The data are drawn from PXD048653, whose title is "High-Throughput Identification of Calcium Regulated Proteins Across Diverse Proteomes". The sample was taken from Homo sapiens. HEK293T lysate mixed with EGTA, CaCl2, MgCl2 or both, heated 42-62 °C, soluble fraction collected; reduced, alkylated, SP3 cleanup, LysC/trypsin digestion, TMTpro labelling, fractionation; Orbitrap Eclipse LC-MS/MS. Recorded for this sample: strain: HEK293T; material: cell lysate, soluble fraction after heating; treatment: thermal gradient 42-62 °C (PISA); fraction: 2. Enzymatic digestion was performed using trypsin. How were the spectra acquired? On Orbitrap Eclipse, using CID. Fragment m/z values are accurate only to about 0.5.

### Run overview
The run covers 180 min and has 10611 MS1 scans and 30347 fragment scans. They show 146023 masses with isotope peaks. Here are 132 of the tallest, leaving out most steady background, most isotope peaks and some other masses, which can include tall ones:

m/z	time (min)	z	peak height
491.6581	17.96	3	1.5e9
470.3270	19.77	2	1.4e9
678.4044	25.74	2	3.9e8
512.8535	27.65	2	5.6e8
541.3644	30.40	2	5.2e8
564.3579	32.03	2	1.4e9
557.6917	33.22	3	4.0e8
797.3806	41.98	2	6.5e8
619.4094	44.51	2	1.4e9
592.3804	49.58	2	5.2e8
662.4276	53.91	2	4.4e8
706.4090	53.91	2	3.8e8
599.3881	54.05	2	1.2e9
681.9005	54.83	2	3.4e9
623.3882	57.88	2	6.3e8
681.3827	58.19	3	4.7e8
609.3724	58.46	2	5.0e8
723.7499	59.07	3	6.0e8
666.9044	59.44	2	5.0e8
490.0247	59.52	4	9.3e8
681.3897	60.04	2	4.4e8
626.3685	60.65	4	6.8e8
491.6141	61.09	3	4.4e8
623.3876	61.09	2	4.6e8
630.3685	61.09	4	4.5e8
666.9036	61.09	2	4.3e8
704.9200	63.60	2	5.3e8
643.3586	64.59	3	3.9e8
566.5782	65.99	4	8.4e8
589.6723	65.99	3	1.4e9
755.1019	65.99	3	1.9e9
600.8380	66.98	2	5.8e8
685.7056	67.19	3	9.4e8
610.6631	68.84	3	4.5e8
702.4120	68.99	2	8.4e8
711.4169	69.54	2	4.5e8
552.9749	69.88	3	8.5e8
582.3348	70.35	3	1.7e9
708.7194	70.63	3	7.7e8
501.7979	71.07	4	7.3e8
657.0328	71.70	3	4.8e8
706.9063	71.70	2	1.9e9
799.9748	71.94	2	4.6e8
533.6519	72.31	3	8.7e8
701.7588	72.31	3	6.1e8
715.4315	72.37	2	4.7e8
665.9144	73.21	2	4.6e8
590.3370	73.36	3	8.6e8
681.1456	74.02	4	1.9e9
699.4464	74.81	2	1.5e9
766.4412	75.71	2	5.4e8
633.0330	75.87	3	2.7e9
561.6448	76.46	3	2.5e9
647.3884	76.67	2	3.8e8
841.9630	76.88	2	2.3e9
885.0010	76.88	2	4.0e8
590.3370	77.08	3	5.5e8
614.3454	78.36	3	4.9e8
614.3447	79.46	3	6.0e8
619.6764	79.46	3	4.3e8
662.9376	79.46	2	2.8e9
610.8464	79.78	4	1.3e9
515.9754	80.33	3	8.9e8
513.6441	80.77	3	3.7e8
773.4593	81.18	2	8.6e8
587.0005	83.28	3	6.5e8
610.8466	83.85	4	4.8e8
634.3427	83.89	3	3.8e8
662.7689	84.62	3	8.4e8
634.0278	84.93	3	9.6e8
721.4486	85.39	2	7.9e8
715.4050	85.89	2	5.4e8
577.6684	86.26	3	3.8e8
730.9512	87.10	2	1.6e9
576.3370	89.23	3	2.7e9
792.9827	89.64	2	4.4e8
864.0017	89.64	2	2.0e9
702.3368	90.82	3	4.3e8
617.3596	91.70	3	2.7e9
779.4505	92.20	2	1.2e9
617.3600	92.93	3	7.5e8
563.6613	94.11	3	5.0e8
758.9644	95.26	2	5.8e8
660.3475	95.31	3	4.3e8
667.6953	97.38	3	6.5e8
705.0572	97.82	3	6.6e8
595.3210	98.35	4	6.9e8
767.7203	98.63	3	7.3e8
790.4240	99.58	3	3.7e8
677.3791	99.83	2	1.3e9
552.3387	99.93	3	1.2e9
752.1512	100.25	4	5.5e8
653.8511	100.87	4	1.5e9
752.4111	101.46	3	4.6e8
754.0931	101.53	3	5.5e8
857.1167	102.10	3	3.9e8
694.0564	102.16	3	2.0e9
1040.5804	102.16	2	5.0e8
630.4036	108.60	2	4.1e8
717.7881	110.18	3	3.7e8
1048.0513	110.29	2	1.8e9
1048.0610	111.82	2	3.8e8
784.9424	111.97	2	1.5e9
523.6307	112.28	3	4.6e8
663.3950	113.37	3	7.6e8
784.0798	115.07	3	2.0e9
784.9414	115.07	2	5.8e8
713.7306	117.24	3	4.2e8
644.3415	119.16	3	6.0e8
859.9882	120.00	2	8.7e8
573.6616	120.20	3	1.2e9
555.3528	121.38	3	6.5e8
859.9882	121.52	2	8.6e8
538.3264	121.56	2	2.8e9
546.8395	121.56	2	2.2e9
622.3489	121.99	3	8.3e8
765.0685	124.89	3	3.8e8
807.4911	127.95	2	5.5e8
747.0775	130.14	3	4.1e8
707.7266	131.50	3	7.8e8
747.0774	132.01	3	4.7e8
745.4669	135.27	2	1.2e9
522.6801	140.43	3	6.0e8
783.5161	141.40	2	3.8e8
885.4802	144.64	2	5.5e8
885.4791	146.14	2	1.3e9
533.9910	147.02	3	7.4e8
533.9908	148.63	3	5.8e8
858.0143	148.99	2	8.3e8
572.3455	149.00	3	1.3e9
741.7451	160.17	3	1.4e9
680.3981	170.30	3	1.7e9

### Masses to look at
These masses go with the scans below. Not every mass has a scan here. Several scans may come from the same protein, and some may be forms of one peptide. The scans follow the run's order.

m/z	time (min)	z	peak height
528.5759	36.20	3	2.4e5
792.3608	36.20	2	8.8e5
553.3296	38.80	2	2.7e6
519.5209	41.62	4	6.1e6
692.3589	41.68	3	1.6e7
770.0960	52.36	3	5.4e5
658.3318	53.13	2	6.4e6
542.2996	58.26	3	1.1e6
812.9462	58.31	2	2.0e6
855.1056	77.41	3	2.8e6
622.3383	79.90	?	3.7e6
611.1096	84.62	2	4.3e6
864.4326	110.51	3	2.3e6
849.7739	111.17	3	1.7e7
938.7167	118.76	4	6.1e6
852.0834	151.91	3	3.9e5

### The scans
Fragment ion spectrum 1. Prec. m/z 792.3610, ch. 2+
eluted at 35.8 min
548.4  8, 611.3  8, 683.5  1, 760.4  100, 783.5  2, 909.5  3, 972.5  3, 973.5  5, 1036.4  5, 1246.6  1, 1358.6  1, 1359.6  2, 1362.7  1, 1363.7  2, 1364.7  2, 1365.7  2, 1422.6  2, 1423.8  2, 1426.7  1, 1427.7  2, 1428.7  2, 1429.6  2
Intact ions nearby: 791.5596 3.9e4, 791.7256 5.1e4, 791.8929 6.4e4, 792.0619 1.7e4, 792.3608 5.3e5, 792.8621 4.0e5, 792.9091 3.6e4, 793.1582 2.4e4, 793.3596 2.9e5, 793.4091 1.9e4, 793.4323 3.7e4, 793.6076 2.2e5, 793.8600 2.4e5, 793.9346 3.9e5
Proposed peptide: [+304.2071]-GADYM[+15.9949]DC[+57.0215]LYR, probability 90%
From: Cullin-2 (CUL2, Q13617)
Explained peaks:
548.4	b(3)
611.3	y(4)
973.5	b(6)
1036.4	y(7)
1246.6	b(8)

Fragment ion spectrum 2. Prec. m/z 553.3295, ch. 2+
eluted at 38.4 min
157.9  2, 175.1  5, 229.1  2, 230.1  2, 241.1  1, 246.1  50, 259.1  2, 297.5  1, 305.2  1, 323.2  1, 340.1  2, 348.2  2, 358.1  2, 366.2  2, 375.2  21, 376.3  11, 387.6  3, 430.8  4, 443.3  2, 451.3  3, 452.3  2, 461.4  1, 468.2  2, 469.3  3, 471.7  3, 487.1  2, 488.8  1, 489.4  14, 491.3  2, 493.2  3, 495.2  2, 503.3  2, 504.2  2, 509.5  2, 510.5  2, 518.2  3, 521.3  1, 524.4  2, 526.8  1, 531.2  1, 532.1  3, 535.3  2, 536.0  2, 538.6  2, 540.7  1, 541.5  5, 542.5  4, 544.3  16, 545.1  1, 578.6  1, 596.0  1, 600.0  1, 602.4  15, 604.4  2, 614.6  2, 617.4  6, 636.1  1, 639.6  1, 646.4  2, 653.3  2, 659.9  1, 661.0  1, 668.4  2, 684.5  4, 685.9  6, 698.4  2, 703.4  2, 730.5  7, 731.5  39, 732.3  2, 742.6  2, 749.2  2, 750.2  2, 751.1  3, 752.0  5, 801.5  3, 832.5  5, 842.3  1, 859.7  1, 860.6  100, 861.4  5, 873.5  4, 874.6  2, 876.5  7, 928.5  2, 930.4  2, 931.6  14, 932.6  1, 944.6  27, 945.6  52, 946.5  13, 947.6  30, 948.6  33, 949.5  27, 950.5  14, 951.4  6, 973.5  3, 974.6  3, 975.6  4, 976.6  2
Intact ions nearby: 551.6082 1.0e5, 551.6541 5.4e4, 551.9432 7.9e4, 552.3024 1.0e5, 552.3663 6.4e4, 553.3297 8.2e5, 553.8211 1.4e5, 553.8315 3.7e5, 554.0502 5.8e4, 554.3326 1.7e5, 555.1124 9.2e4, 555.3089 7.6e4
Proposed peptide: [+304.2071]-ALELEAR, probability 80%; or [+304.2071]-ALLEEAR, probability 20%
These differ by one swap of neighbours.
From: Tumor necrosis factor alpha-induced protein 2 (TNFAIP2, Q03169), if the peptide is right
Explained peaks under the best match:
175.1	y(1)
246.1	y(2)
375.2	y(3)
376.3	b(1)
489.4	b(2)
544.3	precursor-H2O^2
617.4	y(5)
730.5	y(6)
731.5	b(4)
732.3	b(4)+i
832.5	a(5)
860.6	b(5)
861.4	b(5)+i
931.6	b(6)
932.6	b(6)+i

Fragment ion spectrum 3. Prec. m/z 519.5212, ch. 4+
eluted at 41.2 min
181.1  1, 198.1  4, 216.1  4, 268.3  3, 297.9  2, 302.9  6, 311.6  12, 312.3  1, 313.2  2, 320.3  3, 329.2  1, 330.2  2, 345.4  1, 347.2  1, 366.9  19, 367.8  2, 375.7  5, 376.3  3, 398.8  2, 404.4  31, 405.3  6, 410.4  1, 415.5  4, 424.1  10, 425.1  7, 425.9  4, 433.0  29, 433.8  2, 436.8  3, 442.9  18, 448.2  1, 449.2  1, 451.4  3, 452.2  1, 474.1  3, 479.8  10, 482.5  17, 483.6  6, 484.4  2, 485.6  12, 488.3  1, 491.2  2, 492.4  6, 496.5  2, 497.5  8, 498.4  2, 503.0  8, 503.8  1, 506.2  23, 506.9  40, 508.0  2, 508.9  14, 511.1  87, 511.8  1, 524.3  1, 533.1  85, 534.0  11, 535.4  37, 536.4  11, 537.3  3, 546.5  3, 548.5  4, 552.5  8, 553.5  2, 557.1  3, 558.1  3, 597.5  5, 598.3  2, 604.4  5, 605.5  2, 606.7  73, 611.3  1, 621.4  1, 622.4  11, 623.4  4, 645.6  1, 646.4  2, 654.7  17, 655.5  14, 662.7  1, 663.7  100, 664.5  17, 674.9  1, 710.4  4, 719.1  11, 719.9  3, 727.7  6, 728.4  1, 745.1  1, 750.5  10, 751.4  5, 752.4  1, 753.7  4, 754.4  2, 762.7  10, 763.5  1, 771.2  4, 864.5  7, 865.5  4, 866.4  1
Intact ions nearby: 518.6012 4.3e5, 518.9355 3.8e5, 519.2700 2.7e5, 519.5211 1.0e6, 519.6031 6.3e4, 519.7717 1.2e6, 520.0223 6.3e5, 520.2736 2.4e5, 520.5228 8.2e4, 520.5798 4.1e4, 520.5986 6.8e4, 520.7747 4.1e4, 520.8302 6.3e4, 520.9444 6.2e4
Proposed peptide: [+304.2071]-VMSQNFTNC[+57.0215]HTK[+304.2071], probability 99%
From: Ras GTPase-activating protein-binding protein 1 (G3BP1, Q13283)
Explained peaks:
376.3	a(1)
404.4	b(1)
405.3	b(1)+i
433.0	b(5)^2
442.9	y(8)^3
451.4	y(1)
452.2	y(1)+i
482.5	y(5)^2
485.6	y(9)^3
497.5	b(6)-H2O^2
506.2	b(6)^2
533.1	y(6)^2
535.4	b(2)
536.4	b(2)+i
552.5	y(2)
553.5	y(2)+i
604.4	b(3)-H2O
605.5	b(3)-H2O+i
606.7	y(7)^2
622.4	b(3)
623.4	b(3)+i
663.7	y(8)^2
727.7	y(9)^2
750.5	b(4)
751.4	b(4)+i
762.7	b(10)^2
771.2	y(10)^2
864.5	b(5)
865.5	b(5)+i

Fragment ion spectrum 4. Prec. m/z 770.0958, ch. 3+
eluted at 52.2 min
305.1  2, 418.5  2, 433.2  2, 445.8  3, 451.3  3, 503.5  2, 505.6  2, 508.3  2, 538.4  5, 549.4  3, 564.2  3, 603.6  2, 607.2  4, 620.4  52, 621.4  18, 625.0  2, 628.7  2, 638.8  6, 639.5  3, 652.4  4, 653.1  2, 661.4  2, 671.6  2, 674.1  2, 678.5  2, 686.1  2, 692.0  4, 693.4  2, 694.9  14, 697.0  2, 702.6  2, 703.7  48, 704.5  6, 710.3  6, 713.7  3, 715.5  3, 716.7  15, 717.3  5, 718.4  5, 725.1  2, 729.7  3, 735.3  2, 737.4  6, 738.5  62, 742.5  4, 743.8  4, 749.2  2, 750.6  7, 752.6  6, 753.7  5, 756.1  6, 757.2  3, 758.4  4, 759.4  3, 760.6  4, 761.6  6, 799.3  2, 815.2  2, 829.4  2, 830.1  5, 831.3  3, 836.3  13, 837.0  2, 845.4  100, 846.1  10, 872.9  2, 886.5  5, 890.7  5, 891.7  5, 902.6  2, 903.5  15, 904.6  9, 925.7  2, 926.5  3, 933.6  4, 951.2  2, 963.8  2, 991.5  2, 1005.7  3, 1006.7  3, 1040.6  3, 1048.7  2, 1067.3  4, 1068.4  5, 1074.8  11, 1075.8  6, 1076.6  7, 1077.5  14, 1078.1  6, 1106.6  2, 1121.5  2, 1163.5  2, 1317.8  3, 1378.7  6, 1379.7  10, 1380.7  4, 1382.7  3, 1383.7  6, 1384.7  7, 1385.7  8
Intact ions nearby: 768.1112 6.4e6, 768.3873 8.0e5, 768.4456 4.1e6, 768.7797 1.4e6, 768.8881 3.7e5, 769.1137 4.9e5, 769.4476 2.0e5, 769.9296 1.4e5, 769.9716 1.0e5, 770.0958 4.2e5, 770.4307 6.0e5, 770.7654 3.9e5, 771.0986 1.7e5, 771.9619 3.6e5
Proposed peptide: [+304.2071]-SLDPADERDDVLAK[+304.2071]R, probability 99%
From: Transcriptional repressor p66-beta (GATAD2B, Q8WXI9)
Explained peaks:
620.4	b(3)
621.4	b(3)+i
678.5	y(3)
694.9	y(9)-NH3^2 or y(9)-H2O^2
703.7	y(9)^2
717.3	b(4)
836.3	y(12)-H2O^2 or y(12)-NH3^2
845.4	y(12)^2
890.7	y(5)
903.5	b(6)
904.6	b(6)+i
1005.7	y(6)

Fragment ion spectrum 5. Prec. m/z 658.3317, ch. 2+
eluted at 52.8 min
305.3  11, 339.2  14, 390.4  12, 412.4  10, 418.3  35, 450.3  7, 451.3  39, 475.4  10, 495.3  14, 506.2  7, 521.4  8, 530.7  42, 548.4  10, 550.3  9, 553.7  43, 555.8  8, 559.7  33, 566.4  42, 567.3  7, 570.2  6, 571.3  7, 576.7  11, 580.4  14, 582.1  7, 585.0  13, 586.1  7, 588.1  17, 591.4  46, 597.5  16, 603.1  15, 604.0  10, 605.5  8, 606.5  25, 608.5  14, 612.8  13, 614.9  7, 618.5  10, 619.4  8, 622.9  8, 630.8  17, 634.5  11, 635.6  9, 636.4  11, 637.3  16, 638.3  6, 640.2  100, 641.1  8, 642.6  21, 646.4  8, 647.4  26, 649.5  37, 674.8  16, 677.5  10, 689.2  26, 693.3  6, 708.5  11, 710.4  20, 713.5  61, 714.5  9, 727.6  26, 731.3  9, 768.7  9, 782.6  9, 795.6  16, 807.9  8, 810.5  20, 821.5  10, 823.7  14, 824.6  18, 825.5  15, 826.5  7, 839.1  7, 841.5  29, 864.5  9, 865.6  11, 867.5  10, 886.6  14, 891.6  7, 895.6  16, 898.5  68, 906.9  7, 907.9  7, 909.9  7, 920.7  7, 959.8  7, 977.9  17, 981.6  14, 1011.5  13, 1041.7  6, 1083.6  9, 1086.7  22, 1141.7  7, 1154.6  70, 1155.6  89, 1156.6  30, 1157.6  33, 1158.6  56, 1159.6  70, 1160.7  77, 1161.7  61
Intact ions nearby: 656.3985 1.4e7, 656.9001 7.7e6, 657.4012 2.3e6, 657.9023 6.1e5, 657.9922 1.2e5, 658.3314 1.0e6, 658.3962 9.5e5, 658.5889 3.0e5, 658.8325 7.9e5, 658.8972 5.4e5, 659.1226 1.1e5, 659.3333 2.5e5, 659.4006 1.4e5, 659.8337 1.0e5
Proposed peptide: [+304.2071]-LGMGFGNC[+57.0215]R, probability 90%
From: ADP-ribosylation factor GTPase-activating protein 3 (ARFGAP3, Q9NP61)
Explained peaks:
390.4	a(1)
418.3	b(1)
475.4	b(2)
506.2	y(4)
606.5	b(3)
649.5	precursor-H2O^2
693.3	y(6)-NH3
710.4	y(6)
810.5	b(5)
841.5	y(7)
867.5	b(6)
898.5	y(8)
981.6	b(7)
1141.7	b(8)

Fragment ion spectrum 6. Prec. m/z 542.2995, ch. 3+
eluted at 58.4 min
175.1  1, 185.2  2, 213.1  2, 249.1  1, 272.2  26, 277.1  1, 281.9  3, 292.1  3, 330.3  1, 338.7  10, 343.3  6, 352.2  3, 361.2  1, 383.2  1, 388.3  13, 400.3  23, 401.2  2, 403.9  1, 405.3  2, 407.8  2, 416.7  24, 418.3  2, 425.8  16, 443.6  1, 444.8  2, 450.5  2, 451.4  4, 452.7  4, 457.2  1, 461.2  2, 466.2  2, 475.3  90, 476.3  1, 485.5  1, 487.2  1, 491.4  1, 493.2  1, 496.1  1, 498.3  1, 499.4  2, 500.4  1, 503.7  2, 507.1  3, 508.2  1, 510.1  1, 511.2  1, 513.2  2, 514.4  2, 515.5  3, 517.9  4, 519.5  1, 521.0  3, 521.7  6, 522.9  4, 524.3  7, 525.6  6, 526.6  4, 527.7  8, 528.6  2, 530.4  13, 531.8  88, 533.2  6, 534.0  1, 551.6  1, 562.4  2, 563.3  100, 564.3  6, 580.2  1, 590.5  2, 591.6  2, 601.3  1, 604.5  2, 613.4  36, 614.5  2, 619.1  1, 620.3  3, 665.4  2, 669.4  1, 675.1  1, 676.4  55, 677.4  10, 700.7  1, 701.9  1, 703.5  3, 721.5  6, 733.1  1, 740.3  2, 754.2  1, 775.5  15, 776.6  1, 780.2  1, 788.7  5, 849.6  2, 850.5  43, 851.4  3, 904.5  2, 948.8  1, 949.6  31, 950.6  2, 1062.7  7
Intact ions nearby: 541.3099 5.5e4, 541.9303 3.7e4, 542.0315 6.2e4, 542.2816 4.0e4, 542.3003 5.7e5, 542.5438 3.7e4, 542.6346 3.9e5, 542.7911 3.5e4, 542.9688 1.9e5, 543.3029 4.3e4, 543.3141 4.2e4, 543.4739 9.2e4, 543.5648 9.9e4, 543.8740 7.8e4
Proposed peptide: [+304.2071]-IDSTEVIYQPR, probability 99%
From: Serine/threonine-protein kinase STK11 (STK11, Q15831)
Explained peaks:
272.2	y(2)
338.7	y(5)^2
388.3	y(6)^2
400.3	y(3)
401.2	y(3)+i
416.7	b(5)-H2O^2
425.8	b(5)^2
475.3	b(6)^2
531.8	b(7)^2
533.2	b(2)
563.3	y(4)
564.3	y(4)+i
613.4	b(8)^2
620.3	b(3)
676.4	y(5)
703.5	b(4)-H2O
721.5	b(4)
775.5	y(6)
776.6	y(6)+i
850.5	b(5)
851.4	b(5)+i
949.6	b(6)
950.6	b(6)+i
1062.7	b(7)

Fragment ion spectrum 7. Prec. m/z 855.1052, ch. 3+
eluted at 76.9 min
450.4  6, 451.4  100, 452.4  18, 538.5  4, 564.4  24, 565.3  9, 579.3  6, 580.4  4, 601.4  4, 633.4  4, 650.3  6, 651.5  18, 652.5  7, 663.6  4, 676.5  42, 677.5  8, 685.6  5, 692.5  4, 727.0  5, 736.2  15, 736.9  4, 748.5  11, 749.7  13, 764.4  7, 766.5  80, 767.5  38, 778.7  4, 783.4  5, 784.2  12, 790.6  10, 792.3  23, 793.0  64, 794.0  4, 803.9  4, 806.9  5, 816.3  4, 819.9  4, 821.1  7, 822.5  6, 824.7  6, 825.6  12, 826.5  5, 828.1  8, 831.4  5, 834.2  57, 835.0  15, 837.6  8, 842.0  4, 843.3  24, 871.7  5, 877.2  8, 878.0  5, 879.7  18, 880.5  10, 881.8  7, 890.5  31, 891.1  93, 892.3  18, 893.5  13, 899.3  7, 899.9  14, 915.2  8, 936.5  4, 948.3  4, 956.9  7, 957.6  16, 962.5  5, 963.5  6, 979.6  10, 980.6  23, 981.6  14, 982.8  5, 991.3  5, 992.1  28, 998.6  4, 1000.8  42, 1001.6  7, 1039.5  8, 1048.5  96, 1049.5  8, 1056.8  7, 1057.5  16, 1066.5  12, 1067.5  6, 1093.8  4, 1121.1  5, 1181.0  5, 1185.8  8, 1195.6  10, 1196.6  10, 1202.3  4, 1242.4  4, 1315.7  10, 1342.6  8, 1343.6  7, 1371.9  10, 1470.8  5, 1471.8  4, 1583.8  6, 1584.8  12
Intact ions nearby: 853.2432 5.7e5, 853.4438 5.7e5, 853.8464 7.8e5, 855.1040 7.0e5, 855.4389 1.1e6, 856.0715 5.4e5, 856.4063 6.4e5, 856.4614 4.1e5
Proposed peptide: [+304.2071]-TEDNQSSEM[+15.9949]QLTIDSLK[+304.2071], probability 99%
From: Soluble lamin-associated protein of 75 kDa (FAM169A, Q9Y6X4)
Explained peaks:
451.4	y(1)
452.4	y(1)+i
564.4	y(2)
565.3	y(2)+i
650.3	b(3)
651.5	y(3)
652.5	y(3)+i
736.2	b(10)^2
748.5	y(4)-H2O
749.7	y(10)^2
764.4	b(4)
766.5	y(4)
767.5	y(4)+i
792.3	b(11)^2
834.2	b(12)-H2O^2
843.3	b(12)^2
879.7	y(5)
880.5	y(5)+i
890.5	b(13)-H2O^2
957.6	y(14)^2
979.6	b(6)
980.6	y(6)
981.6	y(6)+i
1000.8	b(15)^2
1048.5	b(7)-H2O or b(16)-H2O^2
1057.5	b(16)^2
1066.5	b(7)
1067.5	b(7)+i
1093.8	y(7)
1195.6	b(8)
1196.6	b(8)+i
1342.6	b(9)
1343.6	b(9)+i
1470.8	b(10)
1471.8	b(10)+i
1583.8	b(11)
1584.8	y(11)

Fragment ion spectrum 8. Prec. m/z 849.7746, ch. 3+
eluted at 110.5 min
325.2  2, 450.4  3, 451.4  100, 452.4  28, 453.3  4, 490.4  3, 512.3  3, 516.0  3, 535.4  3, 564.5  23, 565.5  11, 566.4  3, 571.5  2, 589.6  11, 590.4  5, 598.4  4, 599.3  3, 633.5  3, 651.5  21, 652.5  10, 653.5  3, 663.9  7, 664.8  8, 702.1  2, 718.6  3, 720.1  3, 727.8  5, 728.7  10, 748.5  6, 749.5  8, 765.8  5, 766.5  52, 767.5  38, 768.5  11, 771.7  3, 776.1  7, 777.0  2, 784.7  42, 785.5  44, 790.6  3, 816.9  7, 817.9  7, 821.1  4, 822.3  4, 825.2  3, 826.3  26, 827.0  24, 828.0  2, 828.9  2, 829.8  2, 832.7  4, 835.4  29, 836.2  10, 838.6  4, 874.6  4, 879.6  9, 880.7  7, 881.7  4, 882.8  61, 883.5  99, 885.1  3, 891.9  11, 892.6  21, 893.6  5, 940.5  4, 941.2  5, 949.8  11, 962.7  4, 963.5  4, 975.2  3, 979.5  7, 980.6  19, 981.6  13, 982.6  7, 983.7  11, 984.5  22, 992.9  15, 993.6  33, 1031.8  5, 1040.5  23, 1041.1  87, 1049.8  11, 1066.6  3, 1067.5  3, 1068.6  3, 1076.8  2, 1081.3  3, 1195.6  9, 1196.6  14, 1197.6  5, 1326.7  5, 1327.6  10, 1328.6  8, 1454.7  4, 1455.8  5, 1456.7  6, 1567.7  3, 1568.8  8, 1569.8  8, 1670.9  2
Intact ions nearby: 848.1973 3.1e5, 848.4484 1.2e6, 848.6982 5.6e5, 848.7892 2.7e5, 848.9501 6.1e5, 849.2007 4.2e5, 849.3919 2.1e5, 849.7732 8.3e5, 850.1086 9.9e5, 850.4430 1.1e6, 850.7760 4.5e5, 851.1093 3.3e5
Relative to scan 7, the neutral mass is about 15.99 Da lighter. Shared peaks include scan 7's b(7), b(8), y(1), y(2), y(3), y(4), y(5) and y(6). Moved by the same mass, divided by the ion's charge: that scan's b(9) to 1326.7, b(10) to 1454.7, b(11) to 1567.7, b(11)^2 to 784.7, b(12)^2 to 835.4.
Proposed peptide: [+304.2071]-TEDNQSSEMQLTIDSLK[+304.2071], probability 99%
From: Soluble lamin-associated protein of 75 kDa (FAM169A, Q9Y6X4)
Explained peaks:
451.4	y(1)
452.4	y(1)+i
535.4	b(2)
564.5	y(2)
565.5	y(2)+i
589.6	b(8)-H2O^2
598.4	b(8)^2
633.5	y(3)-H2O
651.5	y(3)
652.5	y(3)+i
663.9	b(9)^2
748.5	y(4)-H2O
749.5	y(4)-NH3
766.5	y(4)
784.7	b(11)^2
835.4	b(12)^2
879.6	y(5)
882.8	b(13)-H2O^2
883.5	y(13)-H2O^2
892.6	b(5) or y(13)^2
949.8	y(14)^2
962.7	y(6)-H2O
979.5	b(6)
980.6	y(6)
981.6	y(6)+i
983.7	b(15)-H2O^2
992.9	b(15)^2
1066.6	b(7)
1195.6	b(8)
1326.7	b(9)
1454.7	b(10)
1567.7	b(11)

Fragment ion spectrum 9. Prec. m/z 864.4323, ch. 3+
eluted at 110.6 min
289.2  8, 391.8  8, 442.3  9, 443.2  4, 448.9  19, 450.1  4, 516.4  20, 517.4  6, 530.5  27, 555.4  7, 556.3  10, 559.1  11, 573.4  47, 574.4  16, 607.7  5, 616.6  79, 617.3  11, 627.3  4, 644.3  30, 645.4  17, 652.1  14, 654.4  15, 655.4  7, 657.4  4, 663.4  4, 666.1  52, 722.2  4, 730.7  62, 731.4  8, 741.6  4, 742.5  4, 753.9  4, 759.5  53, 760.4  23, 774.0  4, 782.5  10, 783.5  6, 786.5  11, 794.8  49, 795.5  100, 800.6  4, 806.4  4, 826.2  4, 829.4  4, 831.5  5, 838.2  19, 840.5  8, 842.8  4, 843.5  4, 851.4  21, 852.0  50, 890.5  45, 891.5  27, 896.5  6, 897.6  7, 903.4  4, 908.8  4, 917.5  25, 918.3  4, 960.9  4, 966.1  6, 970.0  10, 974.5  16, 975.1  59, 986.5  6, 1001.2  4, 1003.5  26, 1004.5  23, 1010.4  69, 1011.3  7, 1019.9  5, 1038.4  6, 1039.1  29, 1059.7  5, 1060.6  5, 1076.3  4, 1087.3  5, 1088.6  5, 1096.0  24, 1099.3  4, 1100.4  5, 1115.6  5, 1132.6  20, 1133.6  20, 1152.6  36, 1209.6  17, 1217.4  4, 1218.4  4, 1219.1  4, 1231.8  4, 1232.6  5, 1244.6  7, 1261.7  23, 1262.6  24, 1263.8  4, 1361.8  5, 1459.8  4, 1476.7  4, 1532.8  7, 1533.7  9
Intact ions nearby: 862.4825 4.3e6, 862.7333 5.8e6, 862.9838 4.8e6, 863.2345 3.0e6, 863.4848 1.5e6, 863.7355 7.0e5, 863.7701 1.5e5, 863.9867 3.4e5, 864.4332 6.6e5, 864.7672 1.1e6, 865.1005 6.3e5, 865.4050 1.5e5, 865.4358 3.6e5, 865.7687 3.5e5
Proposed peptide: [+304.2071]-HLVQNYGDVEELMDAGNINR, probability 99%
From: Kinesin-like protein KIF16B (KIF16B, Q96L93)
Explained peaks:
289.2	y(2)
391.8	b(4)^2
442.3	b(1)
448.9	b(5)^2
516.4	y(4)
517.4	y(4)+i
530.5	b(6)^2
556.3	y(5)-NH3
559.1	b(7)^2
573.4	y(5)
574.4	y(5)+i
616.6	b(8)^2
644.3	y(6)
654.4	b(3)
655.4	b(3)+i
666.1	b(9)^2
730.7	b(10)^2
759.5	y(7)
760.4	y(7)+i
782.5	b(4)
783.5	b(4)+i
794.8	b(11)^2
851.4	b(12)^2
890.5	y(8)
891.5	y(8)+i
974.5	b(14)^2
1003.5	y(9)
1010.4	b(15)^2
1059.7	b(6)
1088.6	a(7)
1096.0	b(17)^2
1115.6	y(10)-NH3
1132.6	y(10)
1231.8	b(8)
1261.7	y(11)
1459.8	b(10)
1532.8	y(14)
1533.7	y(14)+i

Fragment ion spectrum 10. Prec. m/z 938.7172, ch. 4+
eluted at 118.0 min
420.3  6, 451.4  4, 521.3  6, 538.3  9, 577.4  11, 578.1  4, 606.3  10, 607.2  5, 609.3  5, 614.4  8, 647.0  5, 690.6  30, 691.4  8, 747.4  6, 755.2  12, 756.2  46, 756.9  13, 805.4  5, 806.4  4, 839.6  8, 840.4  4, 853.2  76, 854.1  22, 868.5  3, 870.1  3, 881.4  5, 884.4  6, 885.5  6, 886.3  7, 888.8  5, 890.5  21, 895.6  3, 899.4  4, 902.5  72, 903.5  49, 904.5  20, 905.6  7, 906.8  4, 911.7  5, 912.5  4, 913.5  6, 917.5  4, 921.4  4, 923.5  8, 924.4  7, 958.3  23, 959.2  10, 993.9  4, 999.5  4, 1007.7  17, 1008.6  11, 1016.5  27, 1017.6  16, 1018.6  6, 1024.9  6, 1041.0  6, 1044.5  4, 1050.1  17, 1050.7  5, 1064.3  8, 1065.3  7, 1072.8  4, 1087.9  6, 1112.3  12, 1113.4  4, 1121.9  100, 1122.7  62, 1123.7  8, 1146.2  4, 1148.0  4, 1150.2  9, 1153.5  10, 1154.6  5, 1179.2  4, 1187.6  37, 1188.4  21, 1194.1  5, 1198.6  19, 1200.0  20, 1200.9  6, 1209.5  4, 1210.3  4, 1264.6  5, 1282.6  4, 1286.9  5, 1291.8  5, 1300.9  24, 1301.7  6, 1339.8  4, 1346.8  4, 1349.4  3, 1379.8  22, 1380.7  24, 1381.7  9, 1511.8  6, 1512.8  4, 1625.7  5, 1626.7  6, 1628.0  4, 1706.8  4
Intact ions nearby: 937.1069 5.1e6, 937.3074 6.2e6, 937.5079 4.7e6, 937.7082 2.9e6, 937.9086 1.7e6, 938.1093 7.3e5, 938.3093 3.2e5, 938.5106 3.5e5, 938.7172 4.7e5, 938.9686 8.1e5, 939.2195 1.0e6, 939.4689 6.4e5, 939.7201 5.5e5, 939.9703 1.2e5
Proposed peptide: [+304.2071]-DADSTEFRPNAPVPLVIDMPEHNPGNLGGTMR, probability 99%
From: CTP synthase 2 (CTPS2, Q9NRF8)
Explained peaks:
420.3	b(1)
521.3	y(5)
577.4	y(11)^2
606.3	b(3)
607.2	b(3)+i
690.6	y(13)^2
755.2	b(11)^2
756.2	y(14)^2
805.4	y(8)
853.2	b(13)^2
870.1	y(16)^2
884.4	y(9)-H2O
902.5	y(9)
903.5	y(9)+i
923.5	b(6)
958.3	b(15)^2
1007.7	b(16)^2
1016.5	y(10)
1017.6	y(10)+i
1064.3	b(17)^2
1121.9	b(18)^2
1153.5	y(11)
1154.6	y(11)+i
1187.6	b(19)^2
1198.6	a(8)
1264.6	y(12)-H2O
1282.6	y(12)
1379.8	y(13)
1625.7	y(15)

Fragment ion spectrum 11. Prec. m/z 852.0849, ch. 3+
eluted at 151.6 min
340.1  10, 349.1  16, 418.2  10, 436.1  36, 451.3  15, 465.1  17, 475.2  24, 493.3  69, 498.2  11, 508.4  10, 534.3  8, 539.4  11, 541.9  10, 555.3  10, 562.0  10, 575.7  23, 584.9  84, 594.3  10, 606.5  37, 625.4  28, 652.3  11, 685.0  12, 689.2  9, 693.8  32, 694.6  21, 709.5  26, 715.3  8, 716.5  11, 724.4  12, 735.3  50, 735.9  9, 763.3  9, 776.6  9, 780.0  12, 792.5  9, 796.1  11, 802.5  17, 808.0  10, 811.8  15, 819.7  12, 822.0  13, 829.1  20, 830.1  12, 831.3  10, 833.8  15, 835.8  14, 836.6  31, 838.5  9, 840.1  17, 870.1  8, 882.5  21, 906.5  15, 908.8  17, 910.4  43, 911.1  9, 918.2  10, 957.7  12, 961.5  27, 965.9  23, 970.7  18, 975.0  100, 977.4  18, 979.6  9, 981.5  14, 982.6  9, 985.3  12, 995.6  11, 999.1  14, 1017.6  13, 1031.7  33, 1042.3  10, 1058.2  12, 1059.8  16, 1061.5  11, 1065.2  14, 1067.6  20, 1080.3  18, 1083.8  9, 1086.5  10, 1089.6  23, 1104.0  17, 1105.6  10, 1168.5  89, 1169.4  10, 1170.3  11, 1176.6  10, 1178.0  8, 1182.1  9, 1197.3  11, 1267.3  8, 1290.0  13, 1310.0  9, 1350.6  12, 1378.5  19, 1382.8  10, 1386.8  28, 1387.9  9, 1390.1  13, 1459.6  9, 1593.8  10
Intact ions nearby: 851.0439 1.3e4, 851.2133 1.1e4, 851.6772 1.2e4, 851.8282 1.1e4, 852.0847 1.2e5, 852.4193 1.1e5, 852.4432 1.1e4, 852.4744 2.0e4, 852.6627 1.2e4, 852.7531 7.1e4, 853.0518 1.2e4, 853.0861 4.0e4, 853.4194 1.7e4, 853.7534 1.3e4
Proposed peptide: [+304.2071]-C[+57.0215]C[+57.0215]PC[+57.0215]GQTPLSQLLELGSSSR, probability 99%
From: Transcriptional repressor NF-X1 (NFX1, Q12986)
Explained peaks:
349.1	y(3)
418.2	y(4)-H2O
436.1	y(4)
465.1	b(1)
493.3	y(5)
584.9	b(7)^2
606.5	y(6)
625.4	b(2)
693.8	y(13)^2
735.3	y(7)
836.6	y(16)^2
882.5	b(4)
910.4	b(13)^2
961.5	y(9)
975.0	b(14)^2
1031.7	b(15)^2
1067.6	b(6)
1089.6	y(10)
1168.5	b(7)
1169.4	b(7)+i
1176.6	y(11)
1378.5	b(9)
1386.8	y(13)
1387.9	y(13)+i
1593.8	b(11)

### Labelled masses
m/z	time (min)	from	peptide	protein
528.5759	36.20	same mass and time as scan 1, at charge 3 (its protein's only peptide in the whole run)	[+304.2071]-GADYM[+15.9949]DC[+57.0215]LYR	CUL2 (rests on one peptide)
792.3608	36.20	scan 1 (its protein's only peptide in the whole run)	[+304.2071]-GADYM[+15.9949]DC[+57.0215]LYR	CUL2 (rests on one peptide)
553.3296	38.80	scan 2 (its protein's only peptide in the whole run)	[+304.2071]-ALELEAR (uncertain)	TNFAIP2, if the peptide is right (rests on one peptide)
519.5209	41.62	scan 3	[+304.2071]-VMSQNFTNC[+57.0215]HTK[+304.2071]	G3BP1
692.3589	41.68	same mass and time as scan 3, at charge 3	[+304.2071]-VMSQNFTNC[+57.0215]HTK[+304.2071]	G3BP1
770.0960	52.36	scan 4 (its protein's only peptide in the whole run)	[+304.2071]-SLDPADERDDVLAK[+304.2071]R	GATAD2B (rests on one peptide)
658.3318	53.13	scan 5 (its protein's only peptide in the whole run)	[+304.2071]-LGMGFGNC[+57.0215]R	ARFGAP3 (rests on one peptide)
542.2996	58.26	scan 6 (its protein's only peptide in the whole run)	[+304.2071]-IDSTEVIYQPR	STK11 (rests on one peptide)
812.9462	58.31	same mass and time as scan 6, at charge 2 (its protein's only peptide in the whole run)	[+304.2071]-IDSTEVIYQPR	STK11 (rests on one peptide)
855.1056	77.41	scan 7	[+304.2071]-TEDNQSSEM[+15.9949]QLTIDSLK[+304.2071]	FAM169A
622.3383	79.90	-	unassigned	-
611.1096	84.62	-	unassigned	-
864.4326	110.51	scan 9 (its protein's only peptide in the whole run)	[+304.2071]-HLVQNYGDVEELMDAGNINR	KIF16B (rests on one peptide)
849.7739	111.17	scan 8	[+304.2071]-TEDNQSSEMQLTIDSLK[+304.2071]	FAM169A
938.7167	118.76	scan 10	[+304.2071]-DADSTEFRPNAPVPLVIDMPEHNPGNLGGTMR	CTPS2
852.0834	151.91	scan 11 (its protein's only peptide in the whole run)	[+304.2071]-C[+57.0215]C[+57.0215]PC[+57.0215]GQTPLSQLLELGSSSR	NFX1 (rests on one peptide)